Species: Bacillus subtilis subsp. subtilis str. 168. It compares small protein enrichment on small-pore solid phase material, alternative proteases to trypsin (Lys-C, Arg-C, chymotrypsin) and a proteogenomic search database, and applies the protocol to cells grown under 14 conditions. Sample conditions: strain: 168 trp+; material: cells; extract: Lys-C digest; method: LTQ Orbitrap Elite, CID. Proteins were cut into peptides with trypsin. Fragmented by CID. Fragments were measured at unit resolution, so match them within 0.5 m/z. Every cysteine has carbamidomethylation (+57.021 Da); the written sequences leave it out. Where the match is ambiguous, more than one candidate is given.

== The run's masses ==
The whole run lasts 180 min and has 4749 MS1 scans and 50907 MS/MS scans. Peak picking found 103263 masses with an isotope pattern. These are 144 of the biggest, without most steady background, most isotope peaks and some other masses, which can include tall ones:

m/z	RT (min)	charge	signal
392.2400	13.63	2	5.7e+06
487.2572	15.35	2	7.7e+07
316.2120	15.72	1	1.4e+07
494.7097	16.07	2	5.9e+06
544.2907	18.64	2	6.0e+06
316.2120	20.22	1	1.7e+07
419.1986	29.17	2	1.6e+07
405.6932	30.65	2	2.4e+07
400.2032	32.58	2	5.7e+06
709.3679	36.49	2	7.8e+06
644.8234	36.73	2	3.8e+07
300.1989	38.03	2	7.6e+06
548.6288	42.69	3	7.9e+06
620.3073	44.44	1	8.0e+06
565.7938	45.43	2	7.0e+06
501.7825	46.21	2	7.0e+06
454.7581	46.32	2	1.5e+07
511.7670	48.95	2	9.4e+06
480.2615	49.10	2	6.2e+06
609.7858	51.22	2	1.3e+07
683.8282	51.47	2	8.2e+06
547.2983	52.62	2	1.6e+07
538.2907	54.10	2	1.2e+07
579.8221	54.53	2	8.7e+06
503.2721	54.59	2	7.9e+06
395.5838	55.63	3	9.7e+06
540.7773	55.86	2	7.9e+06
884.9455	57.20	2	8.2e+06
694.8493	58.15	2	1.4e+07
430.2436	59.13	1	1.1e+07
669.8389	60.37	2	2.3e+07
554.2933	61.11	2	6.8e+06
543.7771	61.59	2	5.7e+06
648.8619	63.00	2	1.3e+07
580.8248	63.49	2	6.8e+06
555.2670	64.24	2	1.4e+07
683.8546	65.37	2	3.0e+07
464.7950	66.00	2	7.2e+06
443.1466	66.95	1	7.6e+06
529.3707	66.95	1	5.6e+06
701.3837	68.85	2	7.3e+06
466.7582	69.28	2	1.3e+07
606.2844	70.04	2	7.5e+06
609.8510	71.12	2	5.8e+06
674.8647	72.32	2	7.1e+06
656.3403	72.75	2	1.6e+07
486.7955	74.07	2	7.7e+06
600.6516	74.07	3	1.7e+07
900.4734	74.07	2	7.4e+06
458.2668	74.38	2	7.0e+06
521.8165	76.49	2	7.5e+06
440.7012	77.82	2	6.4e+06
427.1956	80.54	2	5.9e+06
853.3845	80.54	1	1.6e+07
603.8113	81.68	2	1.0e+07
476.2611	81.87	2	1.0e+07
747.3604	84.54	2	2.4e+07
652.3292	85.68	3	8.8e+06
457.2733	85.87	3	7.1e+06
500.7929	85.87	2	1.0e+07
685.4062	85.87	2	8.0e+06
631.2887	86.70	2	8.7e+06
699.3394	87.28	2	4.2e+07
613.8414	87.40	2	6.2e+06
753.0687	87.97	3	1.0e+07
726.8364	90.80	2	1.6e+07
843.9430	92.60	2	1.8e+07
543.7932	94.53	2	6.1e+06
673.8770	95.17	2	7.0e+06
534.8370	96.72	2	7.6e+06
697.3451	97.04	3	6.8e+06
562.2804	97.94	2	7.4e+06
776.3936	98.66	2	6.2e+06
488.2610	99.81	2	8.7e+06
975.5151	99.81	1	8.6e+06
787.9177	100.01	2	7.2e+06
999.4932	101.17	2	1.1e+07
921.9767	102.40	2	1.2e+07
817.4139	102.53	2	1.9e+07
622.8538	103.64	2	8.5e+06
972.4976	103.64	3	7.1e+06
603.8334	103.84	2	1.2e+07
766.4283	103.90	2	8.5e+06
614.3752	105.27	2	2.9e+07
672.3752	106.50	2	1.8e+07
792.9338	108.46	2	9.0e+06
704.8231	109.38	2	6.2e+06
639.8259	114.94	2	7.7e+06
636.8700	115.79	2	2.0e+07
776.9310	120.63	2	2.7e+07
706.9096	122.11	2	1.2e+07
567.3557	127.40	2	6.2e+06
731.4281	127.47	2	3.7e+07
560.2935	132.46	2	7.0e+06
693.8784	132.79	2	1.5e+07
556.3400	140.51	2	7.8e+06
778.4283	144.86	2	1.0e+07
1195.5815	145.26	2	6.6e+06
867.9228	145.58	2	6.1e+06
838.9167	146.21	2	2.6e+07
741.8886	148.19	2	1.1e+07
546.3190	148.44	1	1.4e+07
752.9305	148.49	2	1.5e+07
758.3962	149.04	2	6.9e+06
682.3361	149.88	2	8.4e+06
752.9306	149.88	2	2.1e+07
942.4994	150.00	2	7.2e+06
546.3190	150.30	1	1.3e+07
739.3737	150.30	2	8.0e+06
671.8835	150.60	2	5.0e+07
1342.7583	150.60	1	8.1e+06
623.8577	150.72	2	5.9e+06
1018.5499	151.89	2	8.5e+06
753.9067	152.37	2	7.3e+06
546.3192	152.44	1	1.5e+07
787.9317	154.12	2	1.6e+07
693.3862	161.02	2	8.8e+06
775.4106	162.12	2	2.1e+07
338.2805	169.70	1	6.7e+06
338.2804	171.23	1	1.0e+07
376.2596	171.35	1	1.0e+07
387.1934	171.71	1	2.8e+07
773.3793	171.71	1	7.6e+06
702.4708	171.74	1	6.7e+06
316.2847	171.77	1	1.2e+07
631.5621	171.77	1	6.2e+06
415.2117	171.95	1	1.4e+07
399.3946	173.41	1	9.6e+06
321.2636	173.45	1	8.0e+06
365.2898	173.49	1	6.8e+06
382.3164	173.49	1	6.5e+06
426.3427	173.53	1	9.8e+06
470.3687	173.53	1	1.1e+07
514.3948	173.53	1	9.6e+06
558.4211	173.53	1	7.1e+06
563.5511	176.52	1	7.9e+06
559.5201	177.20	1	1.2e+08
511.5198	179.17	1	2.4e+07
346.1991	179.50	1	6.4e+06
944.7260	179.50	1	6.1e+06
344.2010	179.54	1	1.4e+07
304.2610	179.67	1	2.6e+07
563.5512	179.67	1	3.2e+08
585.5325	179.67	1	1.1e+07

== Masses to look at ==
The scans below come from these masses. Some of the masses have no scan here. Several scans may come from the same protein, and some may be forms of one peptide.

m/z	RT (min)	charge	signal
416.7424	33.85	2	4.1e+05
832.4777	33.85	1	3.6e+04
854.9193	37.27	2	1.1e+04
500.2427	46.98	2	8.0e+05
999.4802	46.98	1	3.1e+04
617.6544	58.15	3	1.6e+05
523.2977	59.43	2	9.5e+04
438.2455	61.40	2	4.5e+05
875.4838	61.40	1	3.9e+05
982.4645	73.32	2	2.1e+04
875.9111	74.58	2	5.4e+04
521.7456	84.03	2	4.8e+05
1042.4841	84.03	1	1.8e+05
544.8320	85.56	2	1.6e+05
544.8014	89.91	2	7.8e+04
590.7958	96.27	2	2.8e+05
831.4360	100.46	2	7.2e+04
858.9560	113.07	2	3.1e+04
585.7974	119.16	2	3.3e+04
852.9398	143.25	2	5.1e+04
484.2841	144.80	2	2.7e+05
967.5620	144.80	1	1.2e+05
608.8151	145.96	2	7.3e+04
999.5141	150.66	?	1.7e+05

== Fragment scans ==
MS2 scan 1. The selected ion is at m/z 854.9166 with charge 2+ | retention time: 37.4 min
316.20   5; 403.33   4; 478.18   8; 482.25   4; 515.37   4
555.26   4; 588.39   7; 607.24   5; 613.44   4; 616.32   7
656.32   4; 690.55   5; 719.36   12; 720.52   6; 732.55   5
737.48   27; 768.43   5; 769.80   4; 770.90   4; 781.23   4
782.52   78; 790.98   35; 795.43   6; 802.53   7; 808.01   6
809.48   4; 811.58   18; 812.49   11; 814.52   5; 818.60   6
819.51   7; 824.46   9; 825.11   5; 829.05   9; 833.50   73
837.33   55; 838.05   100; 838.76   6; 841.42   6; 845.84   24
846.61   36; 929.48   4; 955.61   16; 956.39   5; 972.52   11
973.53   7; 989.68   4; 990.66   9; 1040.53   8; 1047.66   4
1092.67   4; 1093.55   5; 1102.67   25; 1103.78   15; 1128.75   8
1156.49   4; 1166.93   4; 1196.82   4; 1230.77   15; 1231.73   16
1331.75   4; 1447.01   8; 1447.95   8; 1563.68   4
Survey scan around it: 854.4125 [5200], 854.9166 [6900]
Peak assignments: 1102.67: b9, 845.84: precursor-H2O++, 1103.78: b9 13C, 1230.77: b10, 719.36: y6, 972.52: b8-NH3, 478.18: y4, 973.53: b8-NH3 13C, 616.32: b5, 818.60: y7, 720.52: y6 13C, 989.68: b8, 1331.75: b11, 515.37: b4, 1092.67: y9
Peptide candidates:
* MQRVTNCVLQTDDK isolated at M+1 0.90

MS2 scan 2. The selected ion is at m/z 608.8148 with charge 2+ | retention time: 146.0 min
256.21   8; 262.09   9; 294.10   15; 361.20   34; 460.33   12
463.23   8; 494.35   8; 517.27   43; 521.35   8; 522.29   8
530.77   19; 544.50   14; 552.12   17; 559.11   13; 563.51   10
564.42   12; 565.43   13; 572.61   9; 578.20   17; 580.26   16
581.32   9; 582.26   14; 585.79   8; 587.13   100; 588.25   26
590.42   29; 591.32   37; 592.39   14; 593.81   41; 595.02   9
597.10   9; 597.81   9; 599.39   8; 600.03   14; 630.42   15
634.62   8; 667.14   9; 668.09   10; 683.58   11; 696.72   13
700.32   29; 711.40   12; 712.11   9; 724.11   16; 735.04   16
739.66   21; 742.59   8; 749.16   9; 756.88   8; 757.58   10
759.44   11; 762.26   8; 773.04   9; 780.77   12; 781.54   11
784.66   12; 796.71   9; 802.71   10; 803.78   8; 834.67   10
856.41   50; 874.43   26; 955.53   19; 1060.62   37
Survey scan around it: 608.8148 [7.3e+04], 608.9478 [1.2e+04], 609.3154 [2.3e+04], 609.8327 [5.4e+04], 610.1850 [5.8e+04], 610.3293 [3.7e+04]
Peak assignments: 587.13: b4, 856.41: b7, 517.27: y5, 1060.62: y9, 361.20: y3, 700.32: b5, 588.25: b4 13C, 874.43: y8, 530.77: y9++, 955.53: b8, 630.42: y6, 600.03: precursor-H2O++, 460.33: y4, 759.44: y7, 262.09: y2, 742.59: y7-NH3
Peptide candidates:
* (+43.01)-LWDELGVVDK 0.90

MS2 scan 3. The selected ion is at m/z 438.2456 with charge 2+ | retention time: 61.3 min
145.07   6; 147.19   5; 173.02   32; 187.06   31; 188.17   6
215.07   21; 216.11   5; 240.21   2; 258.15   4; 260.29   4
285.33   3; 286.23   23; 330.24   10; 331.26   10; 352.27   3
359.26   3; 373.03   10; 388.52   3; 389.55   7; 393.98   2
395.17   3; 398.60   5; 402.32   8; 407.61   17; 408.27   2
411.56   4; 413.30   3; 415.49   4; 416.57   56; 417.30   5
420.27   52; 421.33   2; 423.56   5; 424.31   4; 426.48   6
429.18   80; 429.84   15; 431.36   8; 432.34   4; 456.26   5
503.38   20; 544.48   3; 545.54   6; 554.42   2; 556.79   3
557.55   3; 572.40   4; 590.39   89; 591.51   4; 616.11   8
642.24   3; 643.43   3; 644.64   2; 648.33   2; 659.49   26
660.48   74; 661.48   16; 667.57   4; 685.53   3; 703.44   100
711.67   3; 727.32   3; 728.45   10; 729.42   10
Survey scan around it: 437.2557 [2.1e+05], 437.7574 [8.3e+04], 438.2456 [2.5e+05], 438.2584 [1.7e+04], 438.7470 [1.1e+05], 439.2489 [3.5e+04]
Peak assignments: 703.44: y7, 590.39: y6, 429.18: precursor-H2O++, 173.02: b1, 286.23: b2, 503.38: y5, 331.26: y3, 729.42: b7, 402.32: y4, 145.07: a1, 147.19: y1, 456.26: b4-H2O, 260.29: y2, 572.40: y6-H2O, 258.15: a2, 591.51: y6 13C, 685.53: y7-H2O
Peptide candidates:
* (+43.01)-EISTAALK 0.85

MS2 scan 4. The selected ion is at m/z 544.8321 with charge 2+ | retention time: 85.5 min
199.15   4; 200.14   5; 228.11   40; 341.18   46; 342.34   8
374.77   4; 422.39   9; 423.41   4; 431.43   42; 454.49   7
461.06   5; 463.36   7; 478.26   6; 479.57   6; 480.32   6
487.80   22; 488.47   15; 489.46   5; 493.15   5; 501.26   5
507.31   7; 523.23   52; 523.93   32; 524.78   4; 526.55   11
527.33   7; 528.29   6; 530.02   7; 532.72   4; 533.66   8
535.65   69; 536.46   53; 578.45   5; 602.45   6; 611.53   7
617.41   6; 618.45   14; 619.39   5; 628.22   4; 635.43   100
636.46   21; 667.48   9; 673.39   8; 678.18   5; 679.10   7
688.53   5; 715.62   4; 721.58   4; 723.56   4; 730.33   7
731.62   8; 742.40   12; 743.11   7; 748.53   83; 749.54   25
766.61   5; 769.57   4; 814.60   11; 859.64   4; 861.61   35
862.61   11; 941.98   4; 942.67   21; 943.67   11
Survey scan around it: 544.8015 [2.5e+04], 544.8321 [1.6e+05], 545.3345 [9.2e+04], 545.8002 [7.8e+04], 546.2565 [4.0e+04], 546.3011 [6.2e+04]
Peak assignments: 635.43: y5, 748.53: y6, 535.65: precursor-H2O++, 341.18: b3, 431.43: y7++, 228.11: b2, 861.61: y7, 749.54: y6 13C, 487.80: y8++, 636.46: y5 13C, 942.67: b8, 618.45: y5-NH3, 862.61: y7 13C, 814.60: b7, 943.67: b8 13C, 667.48: b6, 422.39: y3, 454.49: b4, 617.41: y5-H2O, 578.45: y4, 619.39: y5-NH3 13C, 200.14: a2, 374.77: y6++
Peptide candidates:
* (+43.01)-AILIGRFQK 0.85

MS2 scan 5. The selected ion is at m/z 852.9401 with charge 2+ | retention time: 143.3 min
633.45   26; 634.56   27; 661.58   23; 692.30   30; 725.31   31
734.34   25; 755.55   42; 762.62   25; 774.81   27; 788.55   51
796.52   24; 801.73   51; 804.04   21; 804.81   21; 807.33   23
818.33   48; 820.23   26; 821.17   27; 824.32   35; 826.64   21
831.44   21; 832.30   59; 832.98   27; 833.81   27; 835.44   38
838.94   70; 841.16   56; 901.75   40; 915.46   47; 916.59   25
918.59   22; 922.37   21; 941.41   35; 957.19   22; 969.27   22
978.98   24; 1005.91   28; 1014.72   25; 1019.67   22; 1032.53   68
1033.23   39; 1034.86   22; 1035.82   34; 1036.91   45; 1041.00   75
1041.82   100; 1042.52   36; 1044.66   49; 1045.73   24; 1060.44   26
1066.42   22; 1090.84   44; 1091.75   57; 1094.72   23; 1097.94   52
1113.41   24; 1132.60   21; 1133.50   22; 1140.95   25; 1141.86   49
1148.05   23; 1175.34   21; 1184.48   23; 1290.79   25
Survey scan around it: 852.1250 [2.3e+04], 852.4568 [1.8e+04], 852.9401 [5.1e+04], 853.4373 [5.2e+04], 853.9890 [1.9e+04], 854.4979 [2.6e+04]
Peak assignments: no ion series assigned
Peptide candidates: not identified

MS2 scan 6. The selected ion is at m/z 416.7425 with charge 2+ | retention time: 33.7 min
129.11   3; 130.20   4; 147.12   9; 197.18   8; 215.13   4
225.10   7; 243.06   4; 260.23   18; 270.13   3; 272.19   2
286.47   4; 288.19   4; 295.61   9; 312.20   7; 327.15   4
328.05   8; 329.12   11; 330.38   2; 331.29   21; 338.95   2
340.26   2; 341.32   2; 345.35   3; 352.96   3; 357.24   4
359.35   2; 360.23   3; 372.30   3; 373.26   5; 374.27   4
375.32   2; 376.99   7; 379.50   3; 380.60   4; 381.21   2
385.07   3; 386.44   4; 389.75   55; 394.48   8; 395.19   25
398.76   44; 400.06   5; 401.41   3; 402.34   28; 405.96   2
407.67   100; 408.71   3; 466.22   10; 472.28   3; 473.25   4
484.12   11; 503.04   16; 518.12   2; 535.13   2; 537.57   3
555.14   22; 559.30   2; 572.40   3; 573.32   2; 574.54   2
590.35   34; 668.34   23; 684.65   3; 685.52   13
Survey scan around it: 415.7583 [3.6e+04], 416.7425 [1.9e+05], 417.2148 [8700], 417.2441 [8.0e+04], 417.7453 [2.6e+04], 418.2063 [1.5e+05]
Relative to scan 3, this peptide measures about 43.01 Da lighter. The peaks in common include that scan's y1, y2, y3, y4 and y6.
Peak assignments: 407.67: precursor-H2O++, 590.35: y6, 402.34: y4, 668.34: b7-H2O, 331.29: y3, 260.23: y2, 685.52: y7-H2O, 295.61: y6++, 147.12: y1, 312.20: b3-H2O, 225.10: b2-H2O, 215.13: a2, 129.11: y1-H2O, 572.40: y6-H2O
Peptide candidates:
* EISTAALK 0.99

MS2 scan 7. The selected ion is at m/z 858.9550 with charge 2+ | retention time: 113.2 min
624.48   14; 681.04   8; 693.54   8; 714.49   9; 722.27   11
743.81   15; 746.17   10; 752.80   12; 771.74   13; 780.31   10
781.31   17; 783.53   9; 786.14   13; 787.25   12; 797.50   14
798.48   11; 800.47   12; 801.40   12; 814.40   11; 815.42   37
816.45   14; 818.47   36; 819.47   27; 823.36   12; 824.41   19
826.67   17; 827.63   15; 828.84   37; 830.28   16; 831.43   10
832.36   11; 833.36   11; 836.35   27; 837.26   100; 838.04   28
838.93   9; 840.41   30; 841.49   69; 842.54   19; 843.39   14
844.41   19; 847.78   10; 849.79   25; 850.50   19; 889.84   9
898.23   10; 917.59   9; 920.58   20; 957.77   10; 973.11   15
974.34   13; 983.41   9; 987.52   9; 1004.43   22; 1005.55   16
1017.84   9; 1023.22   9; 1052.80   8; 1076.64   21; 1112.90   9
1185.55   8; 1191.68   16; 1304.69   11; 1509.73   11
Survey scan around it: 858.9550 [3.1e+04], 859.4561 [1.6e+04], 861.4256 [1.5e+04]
Peak assignments: 1076.64: y10, 920.58: y8, 1191.68: y11, 797.50: b7, 624.48: b5-NH3, 1304.69: y12
Peptide candidates:
* (+43.01)-KLQLDGVSLDELESK 0.40
* K(+43.01)LQLDGVSLDELESK 0.35
The fragments leave the site open.

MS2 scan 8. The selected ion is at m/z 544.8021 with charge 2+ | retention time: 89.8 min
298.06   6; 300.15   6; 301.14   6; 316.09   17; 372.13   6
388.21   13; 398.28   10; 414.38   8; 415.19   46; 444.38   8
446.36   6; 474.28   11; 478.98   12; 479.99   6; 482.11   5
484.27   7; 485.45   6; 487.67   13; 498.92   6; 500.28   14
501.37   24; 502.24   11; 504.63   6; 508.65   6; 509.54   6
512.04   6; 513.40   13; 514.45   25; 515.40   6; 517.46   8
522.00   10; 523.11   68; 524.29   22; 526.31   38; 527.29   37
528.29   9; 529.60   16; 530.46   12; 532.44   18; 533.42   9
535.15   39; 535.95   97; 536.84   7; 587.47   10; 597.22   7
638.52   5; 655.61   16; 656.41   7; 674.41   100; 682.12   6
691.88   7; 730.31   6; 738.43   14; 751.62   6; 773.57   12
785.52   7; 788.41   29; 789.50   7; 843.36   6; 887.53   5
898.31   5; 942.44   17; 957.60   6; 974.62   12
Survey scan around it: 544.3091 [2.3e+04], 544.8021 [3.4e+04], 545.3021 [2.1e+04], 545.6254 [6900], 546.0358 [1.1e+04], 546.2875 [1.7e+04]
Peak assignments: 674.41: y6, 535.95: precursor-H2O++, 415.19: b4, 942.44: b9, 316.09: b3, 974.62: y9, 773.57: y7, 474.28: y4, 502.24: b5, 587.47: y5, 398.28: b4-NH3, 444.38: y8++, 484.27: b5-H2O, 597.22: b6-H2O, 843.36: b8, 298.06: b3-H2O, 957.60: y9-NH3, 730.31: b7, 887.53: y8
Peptide candidates:
* (+43.01)-ASNVSIDLVK 0.85

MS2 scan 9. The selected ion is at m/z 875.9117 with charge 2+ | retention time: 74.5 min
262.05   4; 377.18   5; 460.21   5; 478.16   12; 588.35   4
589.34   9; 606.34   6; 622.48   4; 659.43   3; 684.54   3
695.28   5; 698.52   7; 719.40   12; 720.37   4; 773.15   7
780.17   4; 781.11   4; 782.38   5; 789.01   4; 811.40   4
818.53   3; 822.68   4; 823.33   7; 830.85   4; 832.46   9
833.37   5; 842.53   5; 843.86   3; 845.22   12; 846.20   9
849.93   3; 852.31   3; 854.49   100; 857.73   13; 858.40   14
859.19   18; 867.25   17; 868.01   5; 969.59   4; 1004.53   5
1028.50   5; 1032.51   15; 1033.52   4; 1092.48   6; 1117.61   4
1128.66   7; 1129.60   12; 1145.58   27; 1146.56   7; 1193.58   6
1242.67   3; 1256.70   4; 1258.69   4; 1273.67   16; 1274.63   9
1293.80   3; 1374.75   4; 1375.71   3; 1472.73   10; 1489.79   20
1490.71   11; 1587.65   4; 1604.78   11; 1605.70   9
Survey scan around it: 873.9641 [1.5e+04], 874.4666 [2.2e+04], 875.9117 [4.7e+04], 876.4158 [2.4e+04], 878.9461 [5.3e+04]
Peak assignments: 1145.58: b9, 1489.79: b12, 867.25: precursor-H2O++, 1273.67: b10, 1032.51: b8, 478.16: y4, 719.40: y6, 1604.78: b13, 1490.71: b12 13C, 1472.73: b12-NH3, 589.34: y5-NH3, 1605.70: b13 13C, 1146.56: b9 13C, 1128.66: b9-NH3, 1193.58: y10, 606.34: y5, 1092.48: y9, 1004.53: a8, 460.21: y4-H2O, 377.18: y3, 1374.75: b11, 262.05: y2, 1256.70: b10-NH3, 789.01: y13++, 1033.52: b8 13C, 1117.61: a9, 1587.65: b13-NH3, 720.37: y6 13C, 818.53: y7, 1375.71: b11 13C, 659.43: b5
Peptide candidates:
* (+43.01)-MQRVTNCVLQTDDK 0.90

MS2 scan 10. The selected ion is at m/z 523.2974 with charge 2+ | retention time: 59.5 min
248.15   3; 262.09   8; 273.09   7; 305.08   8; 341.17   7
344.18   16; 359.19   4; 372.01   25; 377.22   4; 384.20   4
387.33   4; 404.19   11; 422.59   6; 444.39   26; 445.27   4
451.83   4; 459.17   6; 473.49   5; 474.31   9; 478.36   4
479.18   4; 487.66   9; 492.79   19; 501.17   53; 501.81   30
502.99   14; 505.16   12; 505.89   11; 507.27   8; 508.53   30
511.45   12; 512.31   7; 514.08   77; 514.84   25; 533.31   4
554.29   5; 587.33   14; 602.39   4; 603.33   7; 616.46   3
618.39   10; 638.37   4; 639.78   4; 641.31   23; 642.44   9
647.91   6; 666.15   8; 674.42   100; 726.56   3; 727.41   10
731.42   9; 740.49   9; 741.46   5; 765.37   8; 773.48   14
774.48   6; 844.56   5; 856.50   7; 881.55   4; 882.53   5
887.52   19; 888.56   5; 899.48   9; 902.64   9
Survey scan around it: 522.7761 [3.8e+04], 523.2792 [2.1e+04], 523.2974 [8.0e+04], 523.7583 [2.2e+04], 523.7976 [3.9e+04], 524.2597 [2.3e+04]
Against scan 8, the neutral mass is about 43.01 Da lighter. The peaks in common include scan 8's y4, y5, y6, y7, y8 and y8++. Moved by the same mass: scan 8's b3 to 273.09, b5 to 459.17, b9 to 899.48.
Peak assignments: 674.42: y6, 514.08: precursor-H2O++, 444.39: y8++, 887.52: y8, 344.18: a4, 587.33: y5, 773.48: y7, 899.48: b9, 474.31: y4, 273.09: b3, 341.17: y3-H2O, 774.48: y7 13C, 459.17: b5, 882.53: b9-NH3, 888.56: y8 13C, 554.29: b6-H2O, 881.55: b9-H2O, 387.33: y7++, 359.19: y3
Peptide candidates:
* ASNVSIDLVK 0.99

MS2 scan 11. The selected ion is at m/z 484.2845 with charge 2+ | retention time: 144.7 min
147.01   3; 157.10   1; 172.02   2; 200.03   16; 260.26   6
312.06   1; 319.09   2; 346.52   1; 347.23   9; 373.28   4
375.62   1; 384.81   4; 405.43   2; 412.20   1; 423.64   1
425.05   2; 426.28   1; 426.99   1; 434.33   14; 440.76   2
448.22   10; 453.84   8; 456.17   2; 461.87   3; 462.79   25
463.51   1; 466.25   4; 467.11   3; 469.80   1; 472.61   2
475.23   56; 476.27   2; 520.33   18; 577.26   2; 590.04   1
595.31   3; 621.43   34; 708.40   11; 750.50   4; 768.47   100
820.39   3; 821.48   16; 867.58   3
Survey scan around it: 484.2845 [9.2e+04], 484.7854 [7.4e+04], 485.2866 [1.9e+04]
Peak assignments: 768.47: y6, 475.23: precursor-H2O++, 621.43: y5, 520.33: y4, 821.48: b7, 200.03: b2, 434.33: y7++, 708.40: b6, 448.22: b4, 347.23: b3, 260.26: y2, 373.28: y3, 750.50: y6-H2O, 384.81: y6++, 595.31: b5, 147.01: y1, 867.58: y7, 577.26: b5-H2O, 172.02: a2
Peptide candidates:
* (+43.01)-GVFTFIIK 0.85

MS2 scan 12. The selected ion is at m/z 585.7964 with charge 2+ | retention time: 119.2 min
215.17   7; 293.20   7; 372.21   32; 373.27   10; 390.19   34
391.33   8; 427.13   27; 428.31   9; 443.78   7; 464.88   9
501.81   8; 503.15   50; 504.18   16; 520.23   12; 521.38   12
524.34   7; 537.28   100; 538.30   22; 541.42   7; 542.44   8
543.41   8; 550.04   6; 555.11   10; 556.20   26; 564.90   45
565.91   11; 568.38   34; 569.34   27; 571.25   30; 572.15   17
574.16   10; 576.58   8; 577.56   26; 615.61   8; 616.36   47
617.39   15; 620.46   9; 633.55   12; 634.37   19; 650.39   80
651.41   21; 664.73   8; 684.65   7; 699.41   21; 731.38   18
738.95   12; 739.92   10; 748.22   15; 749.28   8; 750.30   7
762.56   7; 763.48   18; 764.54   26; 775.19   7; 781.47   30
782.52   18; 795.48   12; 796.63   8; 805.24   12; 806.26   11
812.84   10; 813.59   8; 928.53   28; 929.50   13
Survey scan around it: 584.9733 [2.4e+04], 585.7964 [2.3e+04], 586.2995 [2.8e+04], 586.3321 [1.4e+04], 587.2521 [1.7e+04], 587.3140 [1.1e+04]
Peak assignments: 537.28: y4, 650.39: y5, 616.36: b5-H2O, 390.19: y3 or b3, 372.21: b3-H2O, 781.47: y6, 928.53: y7, 538.30: y4 13C, 651.41: y5 13C, 634.37: b5, 763.48: b6-H2O or y6-H2O, 782.52: y6 13C, 617.39: b5-H2O 13C, 929.50: y7 13C, 520.23: y4-NH3, 373.27: b3-H2O 13C, 464.88: y7++, 215.17: a2
Peptide candidates:
* ELFMLFENK 0.99

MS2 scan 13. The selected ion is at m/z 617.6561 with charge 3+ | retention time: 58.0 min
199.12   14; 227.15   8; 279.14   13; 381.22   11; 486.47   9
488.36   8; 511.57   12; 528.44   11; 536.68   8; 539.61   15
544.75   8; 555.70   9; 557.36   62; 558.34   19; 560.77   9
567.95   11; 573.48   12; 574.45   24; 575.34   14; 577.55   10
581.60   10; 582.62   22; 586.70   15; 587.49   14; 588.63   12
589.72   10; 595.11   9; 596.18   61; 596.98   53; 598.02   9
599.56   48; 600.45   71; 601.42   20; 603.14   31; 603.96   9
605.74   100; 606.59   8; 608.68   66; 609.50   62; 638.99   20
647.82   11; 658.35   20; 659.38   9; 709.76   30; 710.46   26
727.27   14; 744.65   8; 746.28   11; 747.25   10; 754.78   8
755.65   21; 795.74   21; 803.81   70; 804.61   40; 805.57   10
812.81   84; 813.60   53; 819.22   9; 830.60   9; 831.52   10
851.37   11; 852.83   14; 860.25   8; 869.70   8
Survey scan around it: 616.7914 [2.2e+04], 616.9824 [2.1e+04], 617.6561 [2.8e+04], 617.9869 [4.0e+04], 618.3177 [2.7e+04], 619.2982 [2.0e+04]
Peak assignments: no ion series assigned
Peptide candidates: no confident match

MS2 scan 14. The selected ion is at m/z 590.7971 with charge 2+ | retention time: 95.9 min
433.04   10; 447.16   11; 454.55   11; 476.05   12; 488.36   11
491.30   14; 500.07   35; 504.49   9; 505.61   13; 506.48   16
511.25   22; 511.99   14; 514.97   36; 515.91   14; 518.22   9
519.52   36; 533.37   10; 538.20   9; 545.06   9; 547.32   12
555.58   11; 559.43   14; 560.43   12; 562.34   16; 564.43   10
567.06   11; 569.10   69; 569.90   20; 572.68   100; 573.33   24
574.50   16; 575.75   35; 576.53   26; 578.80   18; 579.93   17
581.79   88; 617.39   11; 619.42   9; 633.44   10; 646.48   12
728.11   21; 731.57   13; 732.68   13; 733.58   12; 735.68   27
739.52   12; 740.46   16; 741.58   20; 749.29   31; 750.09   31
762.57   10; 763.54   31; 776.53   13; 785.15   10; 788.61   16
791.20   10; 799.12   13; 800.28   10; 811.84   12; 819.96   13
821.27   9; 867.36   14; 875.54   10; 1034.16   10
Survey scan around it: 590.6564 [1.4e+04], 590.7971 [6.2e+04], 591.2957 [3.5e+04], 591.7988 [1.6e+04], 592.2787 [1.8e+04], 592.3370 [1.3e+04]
Peak assignments: 581.79: precursor-H2O++, 788.61: y7, 559.43: y5, 511.99: y9++, 488.36: y4, 875.54: y8
Peptide candidates:
* (+43.01)-DFSTQADILK 0.20
* IGDDYVLNGSK 0.05
More than one peptide fits the precursor and some of the fragments.

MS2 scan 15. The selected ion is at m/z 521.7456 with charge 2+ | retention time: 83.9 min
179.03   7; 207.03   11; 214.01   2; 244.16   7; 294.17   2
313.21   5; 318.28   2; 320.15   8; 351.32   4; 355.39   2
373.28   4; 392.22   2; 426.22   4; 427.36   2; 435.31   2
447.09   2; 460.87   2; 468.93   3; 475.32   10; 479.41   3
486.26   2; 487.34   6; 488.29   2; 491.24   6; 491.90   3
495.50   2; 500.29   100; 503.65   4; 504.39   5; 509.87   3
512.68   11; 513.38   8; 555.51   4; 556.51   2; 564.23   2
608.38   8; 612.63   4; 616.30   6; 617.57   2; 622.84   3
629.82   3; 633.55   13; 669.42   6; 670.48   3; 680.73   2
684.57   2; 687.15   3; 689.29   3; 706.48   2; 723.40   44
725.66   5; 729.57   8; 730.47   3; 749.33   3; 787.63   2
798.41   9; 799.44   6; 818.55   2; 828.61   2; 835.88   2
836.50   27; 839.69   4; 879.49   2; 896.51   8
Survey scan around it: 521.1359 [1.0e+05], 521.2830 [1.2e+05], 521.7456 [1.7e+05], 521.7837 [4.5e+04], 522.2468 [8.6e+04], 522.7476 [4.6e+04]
Peak assignments: 723.40: y6, 836.50: y7, 207.03: b1, 512.68: precursor-H2O++, 608.38: y5, 896.51: b7, 320.15: b2, 351.32: y3, 749.33: b6, 479.41: y4, 564.23: b4, 294.17: y2
Peptide candidates:
* (+43.01)-YLDEQGFK 0.85

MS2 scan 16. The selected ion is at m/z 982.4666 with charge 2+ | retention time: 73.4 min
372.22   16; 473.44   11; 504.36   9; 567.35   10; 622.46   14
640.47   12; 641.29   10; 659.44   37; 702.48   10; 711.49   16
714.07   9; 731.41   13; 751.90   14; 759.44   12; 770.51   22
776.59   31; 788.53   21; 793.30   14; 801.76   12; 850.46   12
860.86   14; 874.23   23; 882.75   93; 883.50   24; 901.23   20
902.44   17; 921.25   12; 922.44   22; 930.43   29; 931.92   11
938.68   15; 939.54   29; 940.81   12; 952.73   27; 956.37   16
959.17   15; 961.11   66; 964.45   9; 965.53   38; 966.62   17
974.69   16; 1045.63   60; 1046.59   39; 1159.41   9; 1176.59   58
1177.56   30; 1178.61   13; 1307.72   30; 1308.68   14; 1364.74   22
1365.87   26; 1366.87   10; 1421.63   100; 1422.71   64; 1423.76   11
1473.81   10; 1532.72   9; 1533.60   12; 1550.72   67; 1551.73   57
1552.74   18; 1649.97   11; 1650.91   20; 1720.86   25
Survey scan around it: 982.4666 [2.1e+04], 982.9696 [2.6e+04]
Peak assignments: 1421.63: y13, 882.75: y16++, 1550.72: y14, 1422.71: y13 13C, 1045.63: y9, 1176.59: y10 or b11, 1551.73: y14 13C, 1046.59: y9 13C, 659.44: y6, 1307.72: y11, 1720.86: b16, 770.51: y7-H2O or b8-H2O, 1364.74: y12, 788.53: y7 or b8, 372.22: y3, 711.49: y13++, 974.69: y8, 1308.68: y11 13C, 640.47: b7-NH3, 1649.97: y15, 473.44: y4
Peptide candidates:
* TVNVEGGMMAWEGETKPK 0.99

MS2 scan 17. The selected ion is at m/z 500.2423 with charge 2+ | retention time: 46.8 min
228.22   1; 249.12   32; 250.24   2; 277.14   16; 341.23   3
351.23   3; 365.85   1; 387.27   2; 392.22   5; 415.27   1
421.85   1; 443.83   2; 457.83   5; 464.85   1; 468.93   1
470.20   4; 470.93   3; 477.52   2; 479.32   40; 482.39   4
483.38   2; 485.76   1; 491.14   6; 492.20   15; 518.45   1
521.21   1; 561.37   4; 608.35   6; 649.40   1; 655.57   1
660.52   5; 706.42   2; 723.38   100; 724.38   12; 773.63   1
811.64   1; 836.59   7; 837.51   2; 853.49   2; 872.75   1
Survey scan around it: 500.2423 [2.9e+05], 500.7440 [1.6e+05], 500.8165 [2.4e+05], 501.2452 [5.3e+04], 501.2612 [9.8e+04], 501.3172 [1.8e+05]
Compared with scan 15, this peptide measures about 43.01 Da lighter. Shared peaks include that scan's y3, y4, y5, y6 and y7. Moved by the same mass: that scan's b2 to 277.14.
Peak assignments: 723.38: y6, 479.32: y4, 249.12: a2, 277.14: b2, 492.20: precursor-NH3++, 724.38: y6 13C, 836.59: y7, 608.35: y5, 392.22: b3, 351.23: y3, 837.51: y7 13C
Peptide candidates:
* YLDEQGFK 0.99

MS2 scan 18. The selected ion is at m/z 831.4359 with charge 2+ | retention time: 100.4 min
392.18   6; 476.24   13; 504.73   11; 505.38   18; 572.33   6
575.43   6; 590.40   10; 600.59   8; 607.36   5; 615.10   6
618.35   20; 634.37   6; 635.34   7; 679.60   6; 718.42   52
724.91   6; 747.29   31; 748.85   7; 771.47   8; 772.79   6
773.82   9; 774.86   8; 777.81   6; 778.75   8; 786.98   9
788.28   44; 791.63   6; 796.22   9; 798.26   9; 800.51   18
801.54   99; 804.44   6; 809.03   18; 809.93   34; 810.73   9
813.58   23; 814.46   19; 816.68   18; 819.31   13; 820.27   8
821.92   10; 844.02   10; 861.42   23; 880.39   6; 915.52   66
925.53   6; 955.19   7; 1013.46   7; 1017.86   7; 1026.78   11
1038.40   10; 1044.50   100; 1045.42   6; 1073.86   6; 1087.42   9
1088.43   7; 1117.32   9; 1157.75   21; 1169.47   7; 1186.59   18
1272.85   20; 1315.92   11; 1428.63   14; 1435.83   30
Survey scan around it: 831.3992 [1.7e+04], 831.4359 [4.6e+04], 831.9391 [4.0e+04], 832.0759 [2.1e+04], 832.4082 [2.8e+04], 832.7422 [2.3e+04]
Peak assignments: 1044.50: y9, 801.54: y7, 915.52: y8, 718.42: y12++, 747.29: b6, 1435.83: y12, 861.42: b7, 1157.75: y10, 1272.85: y11, 618.35: b5, 505.38: b4, 1186.59: b10, 1428.63: b12, 476.24: y4, 590.40: a5, 1087.42: b9, 1169.47: b10-NH3, 1088.43: b9 13C, 1045.42: y9 13C, 575.43: y5
Peptide candidates:
* LIYDIENPEVEISK 0.99

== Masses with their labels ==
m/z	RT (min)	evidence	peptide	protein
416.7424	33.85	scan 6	EISTAALK	ytwF
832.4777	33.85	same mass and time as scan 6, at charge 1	EISTAALK	ytwF
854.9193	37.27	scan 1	MQRVTNCVLQTDDK isolated at M+1	Mutator mutT protein (78-dihydro-8-oxoguanine-triphosphatase) (A0AAP1H8Q8)
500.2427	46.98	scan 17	YLDEQGFK	ytwF
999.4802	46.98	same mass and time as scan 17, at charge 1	YLDEQGFK	ytwF
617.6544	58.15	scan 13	unknown	-
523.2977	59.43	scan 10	ASNVSIDLVK	yocD
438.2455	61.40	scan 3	(+43.01)-EISTAALK	ytwF
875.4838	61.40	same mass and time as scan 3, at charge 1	(+43.01)-EISTAALK	ytwF
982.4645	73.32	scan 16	TVNVEGGMMAWEGETKPK	ytwF
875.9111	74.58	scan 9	(+43.01)-MQRVTNCVLQTDDK	Mutator mutT protein (78-dihydro-8-oxoguanine-triphosphatase) (A0AAP1H8Q8)
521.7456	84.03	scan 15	(+43.01)-YLDEQGFK	ytwF
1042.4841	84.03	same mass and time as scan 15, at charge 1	(+43.01)-YLDEQGFK	ytwF
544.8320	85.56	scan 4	(+43.01)-AILIGRFQK	yocD
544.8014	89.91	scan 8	(+43.01)-ASNVSIDLVK	yocD
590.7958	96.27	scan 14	(+43.01)-DFSTQADILK (only a guess)	yopQ, if the peptide is right
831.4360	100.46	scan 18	LIYDIENPEVEISK	yopQ
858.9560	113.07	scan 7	(+43.01)-KLQLDGVSLDELESK (only a guess)	yopQ, if the peptide is right
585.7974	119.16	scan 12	ELFMLFENK	yopQ
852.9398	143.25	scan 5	unknown	-
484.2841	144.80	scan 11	(+43.01)-GVFTFIIK	Mutator mutT protein (78-dihydro-8-oxoguanine-triphosphatase) (A0AAP1H8Q8)
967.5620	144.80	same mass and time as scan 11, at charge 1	(+43.01)-GVFTFIIK	Mutator mutT protein (78-dihydro-8-oxoguanine-triphosphatase) (A0AAP1H8Q8)
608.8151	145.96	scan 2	(+43.01)-LWDELGVVDK	yopQ
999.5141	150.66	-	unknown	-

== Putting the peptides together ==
- Scans 1, 9 and 11: 2 peptides of Mutator mutT protein (78-dihydro-8-oxoguanine-triphosphatase) (B4122_1757, A0AAP1H8Q8). These scans cover residues 1-14 and 62-69 of its 155 residues.
- Scans 2, 12 and 18: 3 peptides of SPbeta prophage-derived uncharacterized protein YopQ (yopQ, O34448). These scans cover residues 51-64, 134-142 and 430-439 of its 460 residues. Scans 7 and 14 may belong here too.
- Scans 3, 6, 15, 16 and 17: 3 peptides of Putative sulfurtransferase YtwF (ytwF, O32072). These scans cover residues 5-12 and 77-102 of its 103 residues.
- Scans 4, 8 and 10: 2 peptides of Putative carboxypeptidase YocD (yocD, O35046). These scans cover residues 256-274 of its 325 residues.